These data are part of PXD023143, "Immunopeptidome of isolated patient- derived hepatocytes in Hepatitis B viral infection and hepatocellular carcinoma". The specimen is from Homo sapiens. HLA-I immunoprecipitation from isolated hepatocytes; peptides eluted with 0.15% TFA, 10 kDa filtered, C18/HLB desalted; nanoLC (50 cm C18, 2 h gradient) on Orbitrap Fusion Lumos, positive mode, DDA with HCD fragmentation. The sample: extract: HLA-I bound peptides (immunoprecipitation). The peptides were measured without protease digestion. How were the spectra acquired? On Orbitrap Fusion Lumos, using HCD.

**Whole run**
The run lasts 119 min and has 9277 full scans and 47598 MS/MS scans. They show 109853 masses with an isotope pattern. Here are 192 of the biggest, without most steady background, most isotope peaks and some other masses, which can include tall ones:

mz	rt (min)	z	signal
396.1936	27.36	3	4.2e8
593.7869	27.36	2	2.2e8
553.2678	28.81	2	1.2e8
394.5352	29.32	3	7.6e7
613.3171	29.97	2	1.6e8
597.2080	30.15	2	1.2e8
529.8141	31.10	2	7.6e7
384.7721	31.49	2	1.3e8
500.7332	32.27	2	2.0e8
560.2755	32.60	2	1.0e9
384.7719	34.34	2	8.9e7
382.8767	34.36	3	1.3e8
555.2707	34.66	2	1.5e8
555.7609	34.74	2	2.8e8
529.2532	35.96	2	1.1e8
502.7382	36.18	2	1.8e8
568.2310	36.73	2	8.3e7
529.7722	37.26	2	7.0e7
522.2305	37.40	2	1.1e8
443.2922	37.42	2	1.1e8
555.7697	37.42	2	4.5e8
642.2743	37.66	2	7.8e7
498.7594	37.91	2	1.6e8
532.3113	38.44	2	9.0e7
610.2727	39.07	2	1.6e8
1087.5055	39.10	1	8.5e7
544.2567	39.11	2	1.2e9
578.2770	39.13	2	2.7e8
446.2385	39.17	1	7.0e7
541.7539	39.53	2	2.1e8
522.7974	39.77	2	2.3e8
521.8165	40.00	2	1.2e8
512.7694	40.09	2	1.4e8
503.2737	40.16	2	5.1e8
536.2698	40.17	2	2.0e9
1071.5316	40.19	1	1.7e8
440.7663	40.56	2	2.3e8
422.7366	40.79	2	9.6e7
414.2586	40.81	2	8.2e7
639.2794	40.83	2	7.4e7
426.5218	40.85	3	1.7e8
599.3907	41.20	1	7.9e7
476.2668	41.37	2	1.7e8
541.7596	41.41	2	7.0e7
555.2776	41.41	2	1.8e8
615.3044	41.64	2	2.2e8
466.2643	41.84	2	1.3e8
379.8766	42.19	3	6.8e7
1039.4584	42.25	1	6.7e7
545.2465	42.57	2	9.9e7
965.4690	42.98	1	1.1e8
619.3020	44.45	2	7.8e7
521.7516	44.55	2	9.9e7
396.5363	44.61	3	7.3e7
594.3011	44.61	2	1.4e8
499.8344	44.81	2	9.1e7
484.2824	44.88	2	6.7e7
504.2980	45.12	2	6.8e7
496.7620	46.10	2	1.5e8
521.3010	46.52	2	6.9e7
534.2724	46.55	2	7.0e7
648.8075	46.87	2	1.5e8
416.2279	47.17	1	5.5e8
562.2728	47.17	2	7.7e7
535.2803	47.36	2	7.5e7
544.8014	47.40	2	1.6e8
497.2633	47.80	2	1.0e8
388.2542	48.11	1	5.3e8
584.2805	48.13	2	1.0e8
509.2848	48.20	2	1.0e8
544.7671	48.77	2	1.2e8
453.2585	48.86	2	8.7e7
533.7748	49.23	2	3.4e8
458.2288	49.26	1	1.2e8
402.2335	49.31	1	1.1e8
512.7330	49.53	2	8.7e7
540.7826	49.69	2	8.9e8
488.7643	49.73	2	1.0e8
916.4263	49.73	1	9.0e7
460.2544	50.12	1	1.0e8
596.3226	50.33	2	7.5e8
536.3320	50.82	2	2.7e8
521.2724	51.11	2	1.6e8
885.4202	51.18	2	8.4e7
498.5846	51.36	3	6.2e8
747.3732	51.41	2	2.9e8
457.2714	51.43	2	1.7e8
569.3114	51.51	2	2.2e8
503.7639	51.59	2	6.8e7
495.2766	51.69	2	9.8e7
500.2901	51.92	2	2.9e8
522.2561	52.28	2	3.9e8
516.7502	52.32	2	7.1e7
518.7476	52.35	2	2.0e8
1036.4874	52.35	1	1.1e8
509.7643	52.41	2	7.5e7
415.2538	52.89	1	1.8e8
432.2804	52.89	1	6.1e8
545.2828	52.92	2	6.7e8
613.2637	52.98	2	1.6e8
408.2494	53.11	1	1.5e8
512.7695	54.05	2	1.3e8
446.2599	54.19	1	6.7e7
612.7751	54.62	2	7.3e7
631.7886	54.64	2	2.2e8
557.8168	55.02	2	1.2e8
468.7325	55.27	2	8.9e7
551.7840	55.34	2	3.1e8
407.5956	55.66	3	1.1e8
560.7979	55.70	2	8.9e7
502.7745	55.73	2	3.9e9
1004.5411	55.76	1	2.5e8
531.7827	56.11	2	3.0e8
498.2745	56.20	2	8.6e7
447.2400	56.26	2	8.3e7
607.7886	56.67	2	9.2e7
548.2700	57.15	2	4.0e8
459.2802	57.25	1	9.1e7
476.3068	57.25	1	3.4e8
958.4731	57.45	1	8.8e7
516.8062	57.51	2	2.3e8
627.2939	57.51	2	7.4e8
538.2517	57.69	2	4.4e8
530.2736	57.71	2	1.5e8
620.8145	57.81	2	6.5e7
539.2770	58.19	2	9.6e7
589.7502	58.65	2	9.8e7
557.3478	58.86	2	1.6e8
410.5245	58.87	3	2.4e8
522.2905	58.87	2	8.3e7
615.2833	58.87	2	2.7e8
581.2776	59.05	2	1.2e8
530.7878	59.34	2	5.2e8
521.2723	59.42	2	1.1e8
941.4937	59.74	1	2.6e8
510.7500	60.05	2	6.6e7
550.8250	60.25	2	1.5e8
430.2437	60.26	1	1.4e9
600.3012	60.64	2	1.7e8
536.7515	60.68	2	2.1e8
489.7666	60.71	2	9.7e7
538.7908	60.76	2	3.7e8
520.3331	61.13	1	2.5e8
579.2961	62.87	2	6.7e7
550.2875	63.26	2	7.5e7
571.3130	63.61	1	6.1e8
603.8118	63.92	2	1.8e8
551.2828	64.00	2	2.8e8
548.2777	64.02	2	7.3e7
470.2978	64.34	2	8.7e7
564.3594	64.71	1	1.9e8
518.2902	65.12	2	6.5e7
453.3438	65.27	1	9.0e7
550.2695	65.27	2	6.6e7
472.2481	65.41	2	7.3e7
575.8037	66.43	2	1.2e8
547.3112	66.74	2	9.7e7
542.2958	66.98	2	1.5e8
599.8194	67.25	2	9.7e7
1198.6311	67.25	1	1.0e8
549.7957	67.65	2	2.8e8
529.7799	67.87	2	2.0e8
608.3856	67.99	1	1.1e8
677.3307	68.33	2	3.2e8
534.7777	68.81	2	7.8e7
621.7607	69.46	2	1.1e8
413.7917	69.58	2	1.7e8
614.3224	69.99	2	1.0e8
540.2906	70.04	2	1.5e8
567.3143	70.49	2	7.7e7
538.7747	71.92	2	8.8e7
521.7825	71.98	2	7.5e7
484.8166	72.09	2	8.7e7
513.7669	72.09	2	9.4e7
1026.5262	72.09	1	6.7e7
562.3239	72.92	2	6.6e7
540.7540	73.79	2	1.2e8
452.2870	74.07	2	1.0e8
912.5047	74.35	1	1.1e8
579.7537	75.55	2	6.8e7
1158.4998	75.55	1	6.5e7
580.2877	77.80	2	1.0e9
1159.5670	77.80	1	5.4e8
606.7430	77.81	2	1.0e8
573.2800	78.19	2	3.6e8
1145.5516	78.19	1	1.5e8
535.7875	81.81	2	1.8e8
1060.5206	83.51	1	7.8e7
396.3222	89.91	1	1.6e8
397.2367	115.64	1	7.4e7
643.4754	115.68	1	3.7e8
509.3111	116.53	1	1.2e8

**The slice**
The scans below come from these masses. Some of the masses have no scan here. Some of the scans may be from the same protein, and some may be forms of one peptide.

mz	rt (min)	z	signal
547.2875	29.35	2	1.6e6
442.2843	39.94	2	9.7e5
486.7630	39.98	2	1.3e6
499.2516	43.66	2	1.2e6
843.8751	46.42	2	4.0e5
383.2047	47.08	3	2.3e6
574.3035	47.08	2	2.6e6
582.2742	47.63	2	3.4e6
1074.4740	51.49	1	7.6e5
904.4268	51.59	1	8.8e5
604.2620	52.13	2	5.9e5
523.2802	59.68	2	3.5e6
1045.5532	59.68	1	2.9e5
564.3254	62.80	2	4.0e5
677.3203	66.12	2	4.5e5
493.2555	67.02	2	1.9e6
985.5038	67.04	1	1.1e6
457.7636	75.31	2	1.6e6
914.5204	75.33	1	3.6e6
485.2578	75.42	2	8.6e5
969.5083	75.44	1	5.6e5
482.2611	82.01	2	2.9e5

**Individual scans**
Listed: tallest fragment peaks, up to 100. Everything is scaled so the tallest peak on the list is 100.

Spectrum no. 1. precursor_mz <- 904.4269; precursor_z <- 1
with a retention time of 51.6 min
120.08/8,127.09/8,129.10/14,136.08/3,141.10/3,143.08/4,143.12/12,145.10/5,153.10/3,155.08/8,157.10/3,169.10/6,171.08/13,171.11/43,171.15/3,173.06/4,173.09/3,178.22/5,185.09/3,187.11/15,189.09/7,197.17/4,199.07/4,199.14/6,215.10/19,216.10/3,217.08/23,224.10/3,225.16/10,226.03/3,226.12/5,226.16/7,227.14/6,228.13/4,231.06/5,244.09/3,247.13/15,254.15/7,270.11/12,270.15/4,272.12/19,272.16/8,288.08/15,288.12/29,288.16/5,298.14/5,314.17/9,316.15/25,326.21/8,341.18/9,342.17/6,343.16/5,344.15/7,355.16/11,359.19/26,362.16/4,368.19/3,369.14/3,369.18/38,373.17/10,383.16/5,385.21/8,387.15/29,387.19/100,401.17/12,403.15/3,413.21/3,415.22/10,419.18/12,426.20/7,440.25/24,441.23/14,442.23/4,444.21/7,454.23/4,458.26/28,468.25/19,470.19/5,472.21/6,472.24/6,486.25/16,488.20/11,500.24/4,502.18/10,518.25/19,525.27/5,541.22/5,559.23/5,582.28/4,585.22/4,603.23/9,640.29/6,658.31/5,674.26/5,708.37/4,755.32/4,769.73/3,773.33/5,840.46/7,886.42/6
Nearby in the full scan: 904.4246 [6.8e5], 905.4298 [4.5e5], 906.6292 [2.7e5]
ID: VATDVGDDL
Est. probability: 0.99
Runners-up: none close
Source protein: Spermatogenesis-associated protein 2 (SPATA2, Q9UM82)
Marked peaks: a2+ at 143.12; b2+ at 171.11; y2+ at 247.13; internal ATD-H2O at 270.11; internal DVG at 272.12; b3+ at 272.16; internal GDD at 288.08; internal ATD at 288.12; internal TDV-H2O at 298.14; internal TDV at 316.15; y3-H2O+ at 344.15; a4+ at 359.19; y3+ at 362.16; b4-H2O+ at 369.18; internal TDVG at 373.17; internal DVGD at 387.15; b4+ at 387.19; y4-H2O+ at 401.17; y4+ at 419.18; a5+ at 458.26; b5-H2O+ at 468.25; b5+ at 486.25; y5-H2O+ at 500.24; y5+ at 518.25; b6-H2O+ at 525.27; b7-H2O+ at 640.29; b7+ at 658.31; b8-H2O+ at 755.32; b8+ at 773.33; precursor-H2O+ at 886.42

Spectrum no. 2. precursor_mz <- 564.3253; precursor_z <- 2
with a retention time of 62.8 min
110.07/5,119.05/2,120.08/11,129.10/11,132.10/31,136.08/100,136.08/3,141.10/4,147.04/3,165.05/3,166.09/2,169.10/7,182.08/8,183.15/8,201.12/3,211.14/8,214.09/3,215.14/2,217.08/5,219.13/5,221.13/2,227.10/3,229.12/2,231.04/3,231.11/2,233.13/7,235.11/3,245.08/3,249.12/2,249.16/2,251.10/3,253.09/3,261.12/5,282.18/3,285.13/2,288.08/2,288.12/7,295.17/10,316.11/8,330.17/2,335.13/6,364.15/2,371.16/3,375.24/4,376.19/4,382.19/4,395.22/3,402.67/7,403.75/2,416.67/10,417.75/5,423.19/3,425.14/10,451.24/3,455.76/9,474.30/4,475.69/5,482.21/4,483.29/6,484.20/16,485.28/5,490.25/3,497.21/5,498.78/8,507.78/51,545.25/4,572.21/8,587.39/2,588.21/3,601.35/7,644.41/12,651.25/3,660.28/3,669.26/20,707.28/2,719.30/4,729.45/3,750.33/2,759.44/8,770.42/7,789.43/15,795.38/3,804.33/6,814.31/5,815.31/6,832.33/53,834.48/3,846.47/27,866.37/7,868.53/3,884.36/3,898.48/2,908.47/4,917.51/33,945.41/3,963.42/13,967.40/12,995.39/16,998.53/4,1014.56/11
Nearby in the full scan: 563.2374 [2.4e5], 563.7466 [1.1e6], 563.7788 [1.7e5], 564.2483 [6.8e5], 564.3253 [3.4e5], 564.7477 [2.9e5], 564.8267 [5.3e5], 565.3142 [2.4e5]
ID: LPASDGLVSRL
Est. probability: 0.98
Runners-up: none close
Source protein: Mediator of RNA polymerase II transcription subunit 16 (MED16, Q9Y2X0)
Marked peaks: y1+ at 132.10; a2+ at 183.15; b2+ at 211.14; b3+ at 282.18; internal PASD at 371.16; y3+ at 375.24; y4+ at 474.30; b10++ at 498.78; y10++ at 507.78; y5+ at 587.39; y6+ at 644.41; y7+ at 759.44; y8+ at 846.47; y9+ at 917.51; y10+ at 1014.56
Another precursor seems to contribute: YPFHDGDYL [z=2] - b2+ at 261.12; y2+ at 295.17; b4+ at 545.25; b5+ at 660.28; y6+ at 719.30; b7+ at 832.33; y7+ at 866.37; y8+ at 963.42; b8+ at 995.39

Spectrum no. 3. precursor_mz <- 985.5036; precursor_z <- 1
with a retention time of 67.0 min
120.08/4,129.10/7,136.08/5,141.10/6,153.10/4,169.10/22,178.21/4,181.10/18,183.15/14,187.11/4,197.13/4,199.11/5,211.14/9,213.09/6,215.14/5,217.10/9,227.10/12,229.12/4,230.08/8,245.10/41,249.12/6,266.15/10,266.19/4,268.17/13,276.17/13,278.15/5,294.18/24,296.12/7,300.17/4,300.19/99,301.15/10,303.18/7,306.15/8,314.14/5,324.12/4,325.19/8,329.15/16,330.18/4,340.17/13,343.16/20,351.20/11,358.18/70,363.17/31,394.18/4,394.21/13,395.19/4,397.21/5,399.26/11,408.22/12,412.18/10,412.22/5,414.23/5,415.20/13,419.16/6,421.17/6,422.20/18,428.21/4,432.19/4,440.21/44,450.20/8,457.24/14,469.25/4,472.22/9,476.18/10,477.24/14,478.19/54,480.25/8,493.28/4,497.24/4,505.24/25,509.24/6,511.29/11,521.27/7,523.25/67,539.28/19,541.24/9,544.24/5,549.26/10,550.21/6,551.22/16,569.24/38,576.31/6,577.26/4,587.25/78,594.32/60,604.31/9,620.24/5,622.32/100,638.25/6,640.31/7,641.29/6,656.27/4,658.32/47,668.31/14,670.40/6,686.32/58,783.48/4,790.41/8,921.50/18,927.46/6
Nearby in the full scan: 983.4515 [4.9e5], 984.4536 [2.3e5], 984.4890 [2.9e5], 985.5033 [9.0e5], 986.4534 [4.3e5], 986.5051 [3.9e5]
ID: M(ox)PIGGDVPAL
Est. probability: 0.99
Runners-up: none close
Source protein: Utrophin (UTRN, P46939)
Marked peaks: b2-CH4SO+ at 181.10; a2+ at 217.10; internal GGD at 230.08; b2+ at 245.10; internal PIG at 268.17; b3-CH4SO+ at 294.18; y3+ at 300.19; internal PIGG at 325.19; internal GGDV at 329.15; a3+ at 330.18; internal IGGD at 343.16; b4-CH4SO+ at 351.20; b3+ at 358.18; y4+ at 399.26; b5-CH4SO+ at 408.22; b4+ at 415.20; internal PIGGD at 440.21; b5+ at 472.22; b6-CH4SO+ at 523.25; internal PIGGDV at 539.28; b6-H2O+ at 569.24; b6+ at 587.25; b7-CH4SO+ at 622.32; a7+ at 658.32; b7-H2O+ at 668.31; b7+ at 686.32; b9-CH4SO+ at 790.41; precursor-CH4SO+ at 921.50

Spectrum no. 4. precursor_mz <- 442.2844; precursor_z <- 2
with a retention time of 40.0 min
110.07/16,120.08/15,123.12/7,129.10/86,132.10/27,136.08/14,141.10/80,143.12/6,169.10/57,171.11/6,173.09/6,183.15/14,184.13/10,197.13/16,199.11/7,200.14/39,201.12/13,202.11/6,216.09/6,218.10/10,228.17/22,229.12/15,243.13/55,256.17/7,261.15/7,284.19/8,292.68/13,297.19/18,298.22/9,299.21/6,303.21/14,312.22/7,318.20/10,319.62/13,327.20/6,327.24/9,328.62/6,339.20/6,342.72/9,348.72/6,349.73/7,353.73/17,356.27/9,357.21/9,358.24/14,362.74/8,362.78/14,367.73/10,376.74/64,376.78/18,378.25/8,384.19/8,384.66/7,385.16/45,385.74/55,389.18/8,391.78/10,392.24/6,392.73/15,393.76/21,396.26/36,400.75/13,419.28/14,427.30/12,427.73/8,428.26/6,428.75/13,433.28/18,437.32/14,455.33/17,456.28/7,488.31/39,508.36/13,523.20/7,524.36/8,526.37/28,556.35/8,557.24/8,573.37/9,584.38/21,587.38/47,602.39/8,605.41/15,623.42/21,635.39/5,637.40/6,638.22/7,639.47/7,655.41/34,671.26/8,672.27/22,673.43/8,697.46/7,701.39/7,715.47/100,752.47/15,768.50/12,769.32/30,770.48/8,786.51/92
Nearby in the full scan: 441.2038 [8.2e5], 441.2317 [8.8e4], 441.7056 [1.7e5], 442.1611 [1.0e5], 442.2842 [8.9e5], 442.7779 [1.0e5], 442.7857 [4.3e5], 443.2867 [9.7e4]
ID: PAKVKVEL
Est. probability: 0.99
Runners-up: none close
Source protein: HMG domain-containing protein 3 (HMGXB3, Q12766)
Marked peaks: y1+ at 132.10; a2+ at 141.10; b2+ at 169.10; internal AK at 200.14; internal VE-CO at 201.12; internal KV at 228.17; internal VE at 229.12; y2-H2O+ at 243.13; y2+ at 261.15; b3+ at 297.19; internal AKV at 299.21; b6-H2O++ at 303.21; b6++ at 312.22; internal VKV at 327.24; internal KVE-H2O at 339.20; y6-NH3++ at 349.73; internal KVK at 356.27; internal KVE at 357.21; y6++ at 358.24; b7-H2O++ at 367.73; b7++ at 376.74; b4-H2O+ at 378.25; y7++ at 393.76; b4+ at 396.26; internal AKVK at 427.30; precursor-H2O++ at 433.28; internal KVKV at 455.33; internal VKVE at 456.28; y4+ at 488.31; b5+ at 524.36; y5+ at 587.38; b6-H2O+ at 605.41; b6+ at 623.42; y6-H2O+ at 697.46; y6+ at 715.47; b7+ at 752.47; y7-H2O+ at 768.50; y7+ at 786.51

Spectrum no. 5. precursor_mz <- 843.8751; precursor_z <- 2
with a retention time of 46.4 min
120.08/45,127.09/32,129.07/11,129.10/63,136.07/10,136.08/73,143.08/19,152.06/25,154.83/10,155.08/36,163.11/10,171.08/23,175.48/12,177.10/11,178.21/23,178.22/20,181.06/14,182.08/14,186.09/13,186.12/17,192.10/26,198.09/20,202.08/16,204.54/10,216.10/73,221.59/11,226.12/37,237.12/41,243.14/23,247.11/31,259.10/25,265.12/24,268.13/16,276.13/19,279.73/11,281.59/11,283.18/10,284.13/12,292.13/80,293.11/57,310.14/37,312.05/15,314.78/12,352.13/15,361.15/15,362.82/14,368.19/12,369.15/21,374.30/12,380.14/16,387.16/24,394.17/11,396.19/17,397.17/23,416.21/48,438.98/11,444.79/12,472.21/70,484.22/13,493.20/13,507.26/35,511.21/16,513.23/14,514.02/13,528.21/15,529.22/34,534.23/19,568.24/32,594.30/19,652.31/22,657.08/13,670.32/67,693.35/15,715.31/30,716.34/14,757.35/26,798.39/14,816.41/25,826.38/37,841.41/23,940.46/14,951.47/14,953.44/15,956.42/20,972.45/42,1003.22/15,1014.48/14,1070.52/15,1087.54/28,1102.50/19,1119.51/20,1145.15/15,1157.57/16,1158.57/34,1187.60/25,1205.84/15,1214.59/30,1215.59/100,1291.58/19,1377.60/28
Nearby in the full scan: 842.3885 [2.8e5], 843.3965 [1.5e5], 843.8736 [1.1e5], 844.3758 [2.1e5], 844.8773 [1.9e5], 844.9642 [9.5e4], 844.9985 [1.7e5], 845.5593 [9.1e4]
ID: YTNKYSSQFGGGSQY
Est. probability: 0.99
Runners-up: none close
Source protein: Eukaryotic translation initiation factor 3 subunit D (EIF3D, O15371)
Marked peaks: immonium F at 120.08; immonium Y at 136.08; y1+ at 182.08; internal GGS at 202.08; a2+ at 237.12; b2-H2O+ at 247.11; internal GGGS at 259.10; b2+ at 265.12; y2-H2O+ at 292.13; y2-NH3+ at 293.11; y2+ at 310.14; b3-H2O+ at 361.15; y3-NH3+ at 380.14; y3+ at 397.17; y5-H2O+ at 493.20; b4+ at 507.26; y5+ at 511.21; y6+ at 568.24; b5-H2O+ at 652.31; b5+ at 670.32; y7+ at 715.31; b6+ at 757.35; b7-H2O+ at 826.38; b8+ at 972.45; b9+ at 1119.51; b13+ at 1377.60

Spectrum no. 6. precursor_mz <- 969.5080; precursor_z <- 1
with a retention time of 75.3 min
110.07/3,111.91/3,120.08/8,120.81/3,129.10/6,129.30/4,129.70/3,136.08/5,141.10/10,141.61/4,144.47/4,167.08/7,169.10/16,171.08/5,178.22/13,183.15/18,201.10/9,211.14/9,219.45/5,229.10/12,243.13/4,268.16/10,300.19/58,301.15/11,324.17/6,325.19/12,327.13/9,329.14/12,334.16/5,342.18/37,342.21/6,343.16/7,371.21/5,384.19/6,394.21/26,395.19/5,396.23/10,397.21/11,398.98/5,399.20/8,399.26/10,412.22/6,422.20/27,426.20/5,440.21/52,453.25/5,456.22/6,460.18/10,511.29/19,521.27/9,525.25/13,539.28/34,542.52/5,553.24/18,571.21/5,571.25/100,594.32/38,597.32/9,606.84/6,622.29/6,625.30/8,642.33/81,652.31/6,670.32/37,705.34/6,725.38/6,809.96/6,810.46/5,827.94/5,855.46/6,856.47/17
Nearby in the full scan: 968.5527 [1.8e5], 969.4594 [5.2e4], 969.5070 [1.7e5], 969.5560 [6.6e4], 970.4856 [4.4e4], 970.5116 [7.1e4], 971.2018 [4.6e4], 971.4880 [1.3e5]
Compared with scan 3, the neutral mass is about 16.00 Da lighter. Recurring here: scan 3's y3+ and y4+. Moved by the same mass: scan 3's b2+ to 229.10, b3+ to 342.18, b4+ to 399.20, b5+ to 456.22, b6+ to 571.25.
ID: MPIGGDVPAL
Est. probability: 0.99
Runners-up: none close
Source protein: Utrophin (UTRN, P46939)
Marked peaks: a2+ at 201.10; b2+ at 229.10; internal PIG at 268.16; y3+ at 300.19; internal PIGG at 325.19; internal GGDV at 329.14; b3+ at 342.18; internal IGGD at 343.16; a4+ at 371.21; b4+ at 399.20; y4+ at 399.26; internal PIGGD at 440.21; b5+ at 456.22; internal PIGGDV at 539.28; b6-H2O+ at 553.24; b6+ at 571.25; a7+ at 642.33; b7-H2O+ at 652.31; b7+ at 670.32

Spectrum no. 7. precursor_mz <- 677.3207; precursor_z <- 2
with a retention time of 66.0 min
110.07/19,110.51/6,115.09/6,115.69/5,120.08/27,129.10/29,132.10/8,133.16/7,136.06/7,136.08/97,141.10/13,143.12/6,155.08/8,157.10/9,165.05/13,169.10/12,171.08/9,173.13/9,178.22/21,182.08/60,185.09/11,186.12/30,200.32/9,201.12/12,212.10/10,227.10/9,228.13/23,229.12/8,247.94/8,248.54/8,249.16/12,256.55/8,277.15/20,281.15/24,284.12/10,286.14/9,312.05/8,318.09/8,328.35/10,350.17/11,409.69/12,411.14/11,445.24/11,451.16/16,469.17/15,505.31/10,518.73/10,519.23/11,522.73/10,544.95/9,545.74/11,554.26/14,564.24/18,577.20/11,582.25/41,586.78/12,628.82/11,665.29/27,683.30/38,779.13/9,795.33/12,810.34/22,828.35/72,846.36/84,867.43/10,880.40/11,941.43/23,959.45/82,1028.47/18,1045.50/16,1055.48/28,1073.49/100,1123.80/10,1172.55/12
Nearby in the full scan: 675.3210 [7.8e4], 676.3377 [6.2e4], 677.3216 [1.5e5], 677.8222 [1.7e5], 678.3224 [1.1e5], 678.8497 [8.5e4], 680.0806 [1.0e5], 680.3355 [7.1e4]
ID: ESDHLTYLNVY
Est. probability: 0.99
Runners-up: none close
Source protein: Pre-mRNA-splicing factor ATP-dependent RNA helicase PRP16 (DHX38, Q92620)
Marked peaks: immonium H at 110.07; immonium Y at 136.08; y1+ at 182.08; internal LN at 228.13; internal YL-CO at 249.16; internal YL at 277.15; y2+ at 281.15; b4-H2O+ at 451.16; b4+ at 469.17; a5+ at 554.26; b5-H2O+ at 564.24; b5+ at 582.25; b10++ at 586.78; b6-H2O+ at 665.29; b6+ at 683.30; b7-H2O+ at 828.35; b7+ at 846.36; b8-H2O+ at 941.43; b8+ at 959.45; a9+ at 1045.50; b9-H2O+ at 1055.48; b9+ at 1073.49; b10+ at 1172.55

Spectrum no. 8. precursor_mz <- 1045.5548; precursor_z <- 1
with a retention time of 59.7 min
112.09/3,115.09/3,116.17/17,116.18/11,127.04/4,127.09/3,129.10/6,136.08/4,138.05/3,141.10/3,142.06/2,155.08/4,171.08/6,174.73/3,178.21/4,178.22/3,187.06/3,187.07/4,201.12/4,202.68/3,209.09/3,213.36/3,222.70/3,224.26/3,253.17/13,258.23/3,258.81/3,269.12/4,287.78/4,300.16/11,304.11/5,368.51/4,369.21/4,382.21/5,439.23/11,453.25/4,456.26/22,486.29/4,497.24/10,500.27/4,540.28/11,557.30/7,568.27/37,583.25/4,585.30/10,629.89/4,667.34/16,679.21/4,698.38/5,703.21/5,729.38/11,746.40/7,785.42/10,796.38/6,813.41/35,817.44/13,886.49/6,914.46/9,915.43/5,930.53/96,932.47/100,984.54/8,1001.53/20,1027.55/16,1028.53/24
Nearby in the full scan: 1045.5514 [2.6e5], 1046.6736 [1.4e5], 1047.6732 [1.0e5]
ID: DAIREVETL
Est. probability: 0.99
Runners-up: none close
Source protein: Utrophin (UTRN, P46939)
Marked peaks: immonium R-NH3 at 112.09; b2+ at 187.07; b3+ at 300.16; b4-NH3+ at 439.23; b4+ at 456.26; a5+ at 557.30; b5-NH3+ at 568.27; b5+ at 585.30; b6-NH3+ at 667.34; y6-NH3+ at 729.38; y6+ at 746.40; a7+ at 785.42; b7-NH3+ at 796.38; b7+ at 813.41; b8+ at 914.46; y8+ at 930.53; precursor-H2O+ at 1027.55; precursor-NH3+ at 1028.53

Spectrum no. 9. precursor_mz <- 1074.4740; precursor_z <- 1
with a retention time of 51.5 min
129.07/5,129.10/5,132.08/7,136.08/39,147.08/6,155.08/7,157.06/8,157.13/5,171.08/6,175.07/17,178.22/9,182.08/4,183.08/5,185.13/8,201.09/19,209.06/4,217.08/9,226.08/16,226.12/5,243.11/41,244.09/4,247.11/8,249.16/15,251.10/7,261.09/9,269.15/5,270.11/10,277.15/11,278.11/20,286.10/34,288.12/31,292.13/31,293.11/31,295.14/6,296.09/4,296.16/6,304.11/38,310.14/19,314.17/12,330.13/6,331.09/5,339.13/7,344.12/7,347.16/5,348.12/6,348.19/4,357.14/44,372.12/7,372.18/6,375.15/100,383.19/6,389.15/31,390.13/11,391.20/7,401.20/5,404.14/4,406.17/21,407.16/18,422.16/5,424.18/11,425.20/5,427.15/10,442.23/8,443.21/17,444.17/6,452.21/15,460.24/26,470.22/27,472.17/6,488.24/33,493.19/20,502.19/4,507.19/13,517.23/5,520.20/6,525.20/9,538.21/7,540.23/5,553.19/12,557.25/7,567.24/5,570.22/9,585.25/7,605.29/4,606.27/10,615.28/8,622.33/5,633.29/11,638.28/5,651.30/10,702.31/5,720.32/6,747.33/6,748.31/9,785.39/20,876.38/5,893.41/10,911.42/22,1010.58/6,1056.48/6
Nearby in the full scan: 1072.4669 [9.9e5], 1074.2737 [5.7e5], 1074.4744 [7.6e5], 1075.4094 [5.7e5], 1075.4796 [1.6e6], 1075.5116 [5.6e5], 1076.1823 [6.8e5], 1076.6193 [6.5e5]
ID: SSEALYNQY
Est. probability: 0.99
Runners-up: none close
Source protein: KIF-binding protein (KIFBP, Q96EK5)
Marked peaks: immonium Y at 136.08; a2+ at 147.08; b2+ at 175.07; y1+ at 182.08; internal SEA-H2O at 270.11; internal SEA at 288.12; y2-H2O+ at 292.13; internal EAL-H2O at 296.16; b3+ at 304.11; y2+ at 310.14; internal EAL at 314.17; a4+ at 347.16; internal ALY at 348.19; b4-H2O+ at 357.14; b4+ at 375.15; internal LYN at 391.20; internal SEAL at 401.20; y3-H2O+ at 406.17; y3+ at 424.18; a5+ at 460.24; b5-H2O+ at 470.22; b5+ at 488.24; y4-NH3+ at 570.22; b6-H2O+ at 633.29; b6+ at 651.30; b7-H2O+ at 747.33; b7-NH3+ at 748.31; b8-NH3+ at 876.38; b8+ at 893.41

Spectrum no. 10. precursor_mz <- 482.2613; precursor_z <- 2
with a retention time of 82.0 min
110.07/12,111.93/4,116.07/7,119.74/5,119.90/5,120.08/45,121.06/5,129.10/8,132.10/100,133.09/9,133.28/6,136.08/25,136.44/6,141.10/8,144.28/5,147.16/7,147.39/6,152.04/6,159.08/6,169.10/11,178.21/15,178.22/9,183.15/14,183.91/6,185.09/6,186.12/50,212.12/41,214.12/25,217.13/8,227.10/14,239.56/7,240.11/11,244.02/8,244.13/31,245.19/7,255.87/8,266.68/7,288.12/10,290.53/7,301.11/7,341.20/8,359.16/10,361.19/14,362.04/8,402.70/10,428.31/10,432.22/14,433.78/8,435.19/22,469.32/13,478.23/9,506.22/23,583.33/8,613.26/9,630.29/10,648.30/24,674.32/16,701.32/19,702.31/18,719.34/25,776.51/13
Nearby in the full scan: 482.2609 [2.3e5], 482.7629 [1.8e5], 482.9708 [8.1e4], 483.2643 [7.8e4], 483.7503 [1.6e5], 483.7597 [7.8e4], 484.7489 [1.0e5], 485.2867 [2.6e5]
ID: NVFATDAIL
Est. probability: 0.95
Runners-up: none close
Source protein: Eukaryotic translation initiation factor 3 subunit D (EIF3D, O15371)
Marked peaks: immonium F at 120.08; y1+ at 132.10; a2+ at 186.12; b2+ at 214.12; y2+ at 245.19; internal ATD at 288.12; internal ATDA at 359.16; b3+ at 361.19; b4+ at 432.22; internal FATD at 435.19; b6-H2O+ at 630.29; b6+ at 648.30; b7-H2O+ at 701.32; b7-NH3+ at 702.31; b7+ at 719.34

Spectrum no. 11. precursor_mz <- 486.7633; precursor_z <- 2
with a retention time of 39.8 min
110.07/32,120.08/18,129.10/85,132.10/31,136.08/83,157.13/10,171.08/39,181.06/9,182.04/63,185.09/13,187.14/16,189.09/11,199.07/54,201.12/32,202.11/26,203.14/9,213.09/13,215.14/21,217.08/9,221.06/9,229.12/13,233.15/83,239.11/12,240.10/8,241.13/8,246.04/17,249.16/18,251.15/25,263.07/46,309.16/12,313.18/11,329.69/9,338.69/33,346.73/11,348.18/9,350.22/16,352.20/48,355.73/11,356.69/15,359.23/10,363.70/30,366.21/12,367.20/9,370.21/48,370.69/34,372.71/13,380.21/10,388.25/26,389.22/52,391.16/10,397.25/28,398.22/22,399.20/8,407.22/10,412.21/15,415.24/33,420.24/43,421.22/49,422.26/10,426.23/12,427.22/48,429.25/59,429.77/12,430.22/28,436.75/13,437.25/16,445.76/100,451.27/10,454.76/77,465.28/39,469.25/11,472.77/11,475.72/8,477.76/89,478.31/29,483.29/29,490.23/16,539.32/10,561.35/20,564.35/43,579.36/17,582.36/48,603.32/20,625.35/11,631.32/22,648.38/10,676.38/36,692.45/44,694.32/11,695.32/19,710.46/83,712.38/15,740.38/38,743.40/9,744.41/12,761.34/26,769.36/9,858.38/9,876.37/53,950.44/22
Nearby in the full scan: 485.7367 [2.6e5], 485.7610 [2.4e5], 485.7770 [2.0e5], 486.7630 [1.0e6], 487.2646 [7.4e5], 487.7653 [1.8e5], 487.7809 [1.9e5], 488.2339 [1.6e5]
ID: DM(ox)KVLHTI
Est. probability: 0.99
Runners-up: none close
Source protein: WD repeat domain phosphoinositide-interacting protein 2 (WIPI2, Q9Y4P8)
Marked peaks: immonium H at 110.07; y1+ at 132.10; b2-CH4SO+ at 199.07; y2-H2O+ at 215.14; y2+ at 233.15; b2+ at 263.07; y6-H2O++ at 346.73; internal VLH at 350.22; y3-H2O+ at 352.20; y6++ at 355.73; y3+ at 370.21; b6++ at 370.69; b3+ at 391.16; y7-CH4SO++ at 397.25; b7-H2O++ at 412.21; y7-H2O++ at 420.24; b7++ at 421.22; b4-CH4SO+ at 426.23; y7++ at 429.25; internal VLHT at 451.27; precursor-CH4SO++ at 454.76; y4-H2O+ at 465.28; precursor-H2O++ at 477.76; internal KVLH at 478.31; y4+ at 483.29; b4+ at 490.23; b5-CH4SO+ at 539.32; y5-H2O+ at 564.35; y5+ at 582.36; b5+ at 603.32; b6-CH4SO+ at 676.38; y6-H2O+ at 692.45; y6+ at 710.46; a6+ at 712.38; b6+ at 740.38

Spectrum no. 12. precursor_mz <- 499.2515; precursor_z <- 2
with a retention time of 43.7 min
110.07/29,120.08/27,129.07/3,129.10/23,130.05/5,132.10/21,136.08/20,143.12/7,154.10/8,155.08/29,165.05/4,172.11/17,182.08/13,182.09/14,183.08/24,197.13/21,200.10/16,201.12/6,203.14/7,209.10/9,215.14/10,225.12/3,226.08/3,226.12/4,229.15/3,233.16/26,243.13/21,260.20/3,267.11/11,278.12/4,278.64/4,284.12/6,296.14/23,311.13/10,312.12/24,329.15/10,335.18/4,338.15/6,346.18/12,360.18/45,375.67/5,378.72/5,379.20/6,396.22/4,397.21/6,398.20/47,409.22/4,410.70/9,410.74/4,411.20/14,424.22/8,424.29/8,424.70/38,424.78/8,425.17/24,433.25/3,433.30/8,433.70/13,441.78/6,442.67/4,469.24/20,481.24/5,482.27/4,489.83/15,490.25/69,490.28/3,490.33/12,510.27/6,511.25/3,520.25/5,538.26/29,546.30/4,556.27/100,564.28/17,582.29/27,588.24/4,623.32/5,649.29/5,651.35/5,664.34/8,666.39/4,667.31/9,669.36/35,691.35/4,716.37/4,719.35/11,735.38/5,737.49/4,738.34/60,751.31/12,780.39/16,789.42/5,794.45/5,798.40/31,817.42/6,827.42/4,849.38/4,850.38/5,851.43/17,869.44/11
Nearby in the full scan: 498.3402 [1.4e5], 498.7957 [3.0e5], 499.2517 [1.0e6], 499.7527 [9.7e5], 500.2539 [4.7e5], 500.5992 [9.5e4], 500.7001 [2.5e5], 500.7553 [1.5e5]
ID: QAEISAHEL
Est. probability: 0.99
Runners-up: none close
Source protein: Utrophin (UTRN, P46939)
Marked peaks: immonium H at 110.07; y1+ at 132.10; a2+ at 172.11; b2-H2O+ at 182.09; b2-NH3+ at 183.08; b2+ at 200.10; internal IS at 201.12; internal AH at 209.10; y4-H2O++ at 226.12; y2-H2O+ at 243.13; internal HE at 267.11; internal SAH-H2O at 278.12; y5++ at 278.64; internal SAH at 296.14; b3-H2O+ at 311.13; b3-NH3+ at 312.12; b3+ at 329.15; y6++ at 335.18; internal AHE at 338.15; b7-H2O++ at 360.18; y3+ at 398.20; internal ISAH at 409.22; b4-H2O+ at 424.22; b8-H2O++ at 424.70; b8++ at 433.70; y4+ at 469.24; precursor-H2O++ at 490.25; b5-H2O+ at 511.25; y5-H2O+ at 538.26; y5+ at 556.27; b6-H2O+ at 582.29; y6-H2O+ at 651.35; y6+ at 669.36; b7-H2O+ at 719.35; y7-H2O+ at 780.39; y7+ at 798.40; b8-NH3+ at 849.38; y8-H2O+ at 851.43; y8+ at 869.44

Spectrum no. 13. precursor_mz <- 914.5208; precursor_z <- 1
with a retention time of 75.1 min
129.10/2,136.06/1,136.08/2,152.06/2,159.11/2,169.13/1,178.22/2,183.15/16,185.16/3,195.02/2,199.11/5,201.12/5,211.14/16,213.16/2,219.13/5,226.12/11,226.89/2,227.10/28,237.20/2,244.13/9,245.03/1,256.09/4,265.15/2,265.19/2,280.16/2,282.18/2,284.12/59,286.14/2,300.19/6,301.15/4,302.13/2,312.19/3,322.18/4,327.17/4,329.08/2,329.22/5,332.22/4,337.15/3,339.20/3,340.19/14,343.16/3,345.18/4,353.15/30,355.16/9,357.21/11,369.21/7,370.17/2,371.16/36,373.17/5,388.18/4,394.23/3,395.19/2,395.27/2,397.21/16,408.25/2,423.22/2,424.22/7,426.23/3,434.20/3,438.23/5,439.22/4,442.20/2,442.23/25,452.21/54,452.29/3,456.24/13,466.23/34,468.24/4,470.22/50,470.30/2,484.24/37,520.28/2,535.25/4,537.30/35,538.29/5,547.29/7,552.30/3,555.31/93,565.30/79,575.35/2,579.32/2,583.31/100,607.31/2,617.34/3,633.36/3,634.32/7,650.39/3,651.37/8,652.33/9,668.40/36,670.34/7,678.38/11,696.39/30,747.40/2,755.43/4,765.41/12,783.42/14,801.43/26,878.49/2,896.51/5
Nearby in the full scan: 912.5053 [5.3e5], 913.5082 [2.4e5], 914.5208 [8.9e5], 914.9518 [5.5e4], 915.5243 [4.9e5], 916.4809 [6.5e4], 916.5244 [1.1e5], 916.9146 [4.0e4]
ID: LPEGSVISL
Est. probability: 0.99
Runners-up: none close
Source protein: Translation initiation factor eIF2B subunit epsilon (EIF2B5, Q13144)
Marked peaks: a2+ at 183.15; y2-H2O+ at 201.12; b2+ at 211.14; y2+ at 219.13; internal GSV-H2O at 226.12; internal GSV at 244.13; internal SVI-H2O at 282.18; internal PEG at 284.12; internal SVI at 300.19; a3+ at 312.19; y3+ at 332.22; b3+ at 340.19; internal GSVI at 357.21; a4+ at 369.21; internal PEGS at 371.16; internal EGSV at 373.17; b4+ at 397.21; a5+ at 456.24; b5-H2O+ at 466.23; internal PEGSV at 470.22; b5+ at 484.24; a6+ at 555.31; b6-H2O+ at 565.30; b6+ at 583.31; a7+ at 668.40; b7-H2O+ at 678.38; b7+ at 696.39; a8+ at 755.43; b8-H2O+ at 765.41; b8+ at 783.42; y8+ at 801.43; precursor-H2O+ at 896.51

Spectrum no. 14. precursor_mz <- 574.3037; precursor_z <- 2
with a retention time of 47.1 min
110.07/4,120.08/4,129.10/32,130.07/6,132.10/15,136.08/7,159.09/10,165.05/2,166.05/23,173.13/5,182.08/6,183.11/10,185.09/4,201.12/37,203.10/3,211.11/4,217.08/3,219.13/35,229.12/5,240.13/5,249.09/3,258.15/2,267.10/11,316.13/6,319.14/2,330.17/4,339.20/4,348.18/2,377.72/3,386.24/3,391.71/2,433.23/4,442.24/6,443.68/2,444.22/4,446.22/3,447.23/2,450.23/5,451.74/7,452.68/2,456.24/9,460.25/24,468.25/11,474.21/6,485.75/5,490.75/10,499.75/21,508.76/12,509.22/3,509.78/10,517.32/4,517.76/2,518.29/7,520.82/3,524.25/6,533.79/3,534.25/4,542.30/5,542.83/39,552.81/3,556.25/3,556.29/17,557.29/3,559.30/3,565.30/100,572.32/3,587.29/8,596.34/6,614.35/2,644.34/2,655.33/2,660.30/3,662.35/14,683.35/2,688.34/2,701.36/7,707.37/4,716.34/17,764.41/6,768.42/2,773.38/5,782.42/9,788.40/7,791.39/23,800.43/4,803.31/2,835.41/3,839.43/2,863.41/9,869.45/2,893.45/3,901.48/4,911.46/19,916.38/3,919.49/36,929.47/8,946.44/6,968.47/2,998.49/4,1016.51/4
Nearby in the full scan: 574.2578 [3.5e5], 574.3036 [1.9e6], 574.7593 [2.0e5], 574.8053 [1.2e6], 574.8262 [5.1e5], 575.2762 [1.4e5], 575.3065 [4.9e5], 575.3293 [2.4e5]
ID: EVKEKWESL
Est. probability: 0.99
Runners-up: none close
Source protein: Utrophin (UTRN, P46939)
Marked peaks: y1+ at 132.10; immonium W at 159.09; a2+ at 201.12; b2-H2O+ at 211.11; internal ES at 217.08; y2+ at 219.13; b2+ at 229.12; internal KE-H2O at 240.13; internal KE at 258.15; internal WE at 316.13; y3-H2O+ at 330.17; b3-H2O+ at 339.20; y3+ at 348.18; internal KEK at 386.24; b6-H2O++ at 391.71; internal EKW at 444.22; y7-NH3++ at 451.74; b7-H2O++ at 456.24; y7++ at 460.25; b4-H2O+ at 468.25; b8-H2O++ at 499.75; b8++ at 508.76; y8++ at 509.78; y4+ at 534.25; precursor-H2O++ at 565.30; internal KEKW at 572.32; b5-H2O+ at 596.34; b5+ at 614.35; y5-H2O+ at 644.34; y5+ at 662.35; y6-H2O+ at 773.38; b6-H2O+ at 782.42; y6+ at 791.39; b6+ at 800.43; y7-H2O+ at 901.48; b7-H2O+ at 911.46; y7+ at 919.49; b7+ at 929.47; b8-H2O+ at 998.49; b8+ at 1016.51

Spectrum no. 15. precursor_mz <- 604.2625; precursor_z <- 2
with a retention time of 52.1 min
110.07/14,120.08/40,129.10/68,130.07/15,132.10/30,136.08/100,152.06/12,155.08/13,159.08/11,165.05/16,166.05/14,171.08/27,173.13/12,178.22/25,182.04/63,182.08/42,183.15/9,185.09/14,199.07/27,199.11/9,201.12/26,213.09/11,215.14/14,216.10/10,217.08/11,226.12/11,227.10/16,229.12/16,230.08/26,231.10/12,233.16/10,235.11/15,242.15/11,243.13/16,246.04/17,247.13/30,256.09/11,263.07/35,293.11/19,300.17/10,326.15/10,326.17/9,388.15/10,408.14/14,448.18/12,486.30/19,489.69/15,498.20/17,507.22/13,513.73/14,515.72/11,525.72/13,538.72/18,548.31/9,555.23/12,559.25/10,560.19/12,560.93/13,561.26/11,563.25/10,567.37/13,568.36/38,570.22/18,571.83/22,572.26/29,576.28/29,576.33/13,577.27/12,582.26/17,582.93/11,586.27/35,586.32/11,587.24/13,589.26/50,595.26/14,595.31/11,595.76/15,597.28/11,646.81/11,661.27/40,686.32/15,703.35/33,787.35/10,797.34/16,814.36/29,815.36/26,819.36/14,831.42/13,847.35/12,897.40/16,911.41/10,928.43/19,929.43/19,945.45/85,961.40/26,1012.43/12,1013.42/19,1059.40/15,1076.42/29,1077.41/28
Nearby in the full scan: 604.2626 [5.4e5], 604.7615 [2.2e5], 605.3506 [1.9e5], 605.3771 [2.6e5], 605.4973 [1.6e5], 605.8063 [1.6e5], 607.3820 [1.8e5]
ID: DM(ox)NQRWNDL
Est. probability: 0.99
Runners-up: none close
Source protein: Utrophin (UTRN, P46939)
Marked peaks: y1+ at 132.10; b2-CH4SO+ at 199.07; y2-H2O+ at 229.12; y2+ at 247.13; b2+ at 263.07; b8++ at 538.72; internal RWND at 572.26; precursor-H2O++ at 595.26; precursor-NH3++ at 595.76; b5-CH4SO+ at 597.28; b5+ at 661.27; y5-NH3+ at 686.32; y5+ at 703.35; a6+ at 819.36; y6+ at 831.42; b6+ at 847.35; b7-CH4SO+ at 897.40; y7-NH3+ at 928.43; y7-NH3+ M+1 at 929.43; y7+ at 945.45; b7+ at 961.40; b8-NH3+ at 1059.40; b8+ at 1076.42

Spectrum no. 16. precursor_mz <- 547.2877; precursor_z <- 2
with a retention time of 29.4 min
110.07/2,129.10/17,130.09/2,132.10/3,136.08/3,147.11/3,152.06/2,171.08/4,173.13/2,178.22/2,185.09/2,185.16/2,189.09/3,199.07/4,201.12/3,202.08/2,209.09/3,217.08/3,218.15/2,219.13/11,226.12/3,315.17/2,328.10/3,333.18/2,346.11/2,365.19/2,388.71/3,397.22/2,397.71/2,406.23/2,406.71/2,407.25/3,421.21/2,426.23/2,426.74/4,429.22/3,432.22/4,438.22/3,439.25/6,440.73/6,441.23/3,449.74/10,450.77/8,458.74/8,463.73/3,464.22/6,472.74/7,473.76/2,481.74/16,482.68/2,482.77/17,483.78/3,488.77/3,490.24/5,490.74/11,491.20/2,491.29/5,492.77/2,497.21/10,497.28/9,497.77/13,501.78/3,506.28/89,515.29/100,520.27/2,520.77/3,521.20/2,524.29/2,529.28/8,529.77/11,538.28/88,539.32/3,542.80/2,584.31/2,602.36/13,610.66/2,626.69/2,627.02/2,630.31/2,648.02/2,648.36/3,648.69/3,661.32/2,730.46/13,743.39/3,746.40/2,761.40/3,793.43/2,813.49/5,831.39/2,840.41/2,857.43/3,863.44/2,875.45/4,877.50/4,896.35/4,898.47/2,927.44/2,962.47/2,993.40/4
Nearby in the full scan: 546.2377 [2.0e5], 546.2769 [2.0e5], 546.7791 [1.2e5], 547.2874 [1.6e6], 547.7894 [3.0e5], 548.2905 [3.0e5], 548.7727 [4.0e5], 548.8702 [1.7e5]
ID: ESM(ox)KRLNSL
Est. probability: 0.99
Runners-up: none close
Source protein: C1GALT1-specific chaperone 1 (C1GALT1C1, Q96EU7)
Marked peaks: y1+ at 132.10; a2+ at 189.09; b2-H2O+ at 199.07; y2-H2O+ at 201.12; b2+ at 217.08; y2+ at 219.13; y3-H2O+ at 315.17; y3+ at 333.18; b3-H2O+ at 346.11; y7-CH4SO++ at 407.25; b7-H2O++ at 429.22; b7++ at 438.22; y7++ at 439.25; y8-CH4SO++ at 450.77; b8-H2O++ at 472.74; y8-H2O++ at 473.76; b8++ at 481.74; y8++ at 482.77; precursor-CH4SO++ at 515.29; precursor-H2O++ at 538.28; b5-CH4SO+ at 584.31; y5+ at 602.36; b5-H2O+ at 630.31; y6+ at 730.46; b6-H2O+ at 743.39; b6+ at 761.40; y7-CH4SO+ at 813.49; b7-H2O+ at 857.43; b7+ at 875.45; y7+ at 877.50; b8-CH4SO+ at 898.47; b8+ at 962.47

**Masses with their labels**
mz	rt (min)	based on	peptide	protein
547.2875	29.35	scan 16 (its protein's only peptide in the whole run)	ESM(ox)KRLNSL	C1GALT1C1 (rests on one peptide)
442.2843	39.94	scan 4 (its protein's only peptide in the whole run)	PAKVKVEL	HMGXB3 (rests on one peptide)
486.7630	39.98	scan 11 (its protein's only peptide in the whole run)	DM(ox)KVLHTI	WIPI2 (rests on one peptide)
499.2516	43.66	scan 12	QAEISAHEL	UTRN
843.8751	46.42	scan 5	YTNKYSSQFGGGSQY	EIF3D
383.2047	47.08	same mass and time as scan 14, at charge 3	EVKEKWESL	UTRN
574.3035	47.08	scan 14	EVKEKWESL	UTRN
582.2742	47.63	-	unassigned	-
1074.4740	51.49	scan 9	SSEALYNQY	KIFBP
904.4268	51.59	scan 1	VATDVGDDL	SPATA2
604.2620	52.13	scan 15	DM(ox)NQRWNDL	UTRN
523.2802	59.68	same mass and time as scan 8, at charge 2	DAIREVETL	UTRN
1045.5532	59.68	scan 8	DAIREVETL	UTRN
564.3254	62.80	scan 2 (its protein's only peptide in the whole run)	LPASDGLVSRL	MED16 (rests on one peptide)
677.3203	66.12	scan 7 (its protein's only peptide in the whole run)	ESDHLTYLNVY	DHX38 (rests on one peptide)
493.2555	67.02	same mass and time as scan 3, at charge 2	M(ox)PIGGDVPAL	UTRN
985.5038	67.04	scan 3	M(ox)PIGGDVPAL	UTRN
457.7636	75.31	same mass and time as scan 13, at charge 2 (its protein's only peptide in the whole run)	LPEGSVISL	EIF2B5 (rests on one peptide)
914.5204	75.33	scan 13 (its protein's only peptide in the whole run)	LPEGSVISL	EIF2B5 (rests on one peptide)
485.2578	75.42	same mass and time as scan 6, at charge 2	MPIGGDVPAL	UTRN
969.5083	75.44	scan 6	MPIGGDVPAL	UTRN
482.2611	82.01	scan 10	NVFATDAIL	EIF3D

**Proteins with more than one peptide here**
- Scans 3, 6, 8, 12, 14 and 15: 5 peptides of Utrophin (UTRN, P46939). These scans cover residues 261-269, 1381-1389, 2535-2543, 2586-2595 and 2667-2675 of its 3433 residues.
- Scans 5 and 10: 2 peptides of Eukaryotic translation initiation factor 3 subunit D (EIF3D, O15371). These scans cover residues 55-69 and 244-252 of its 548 residues.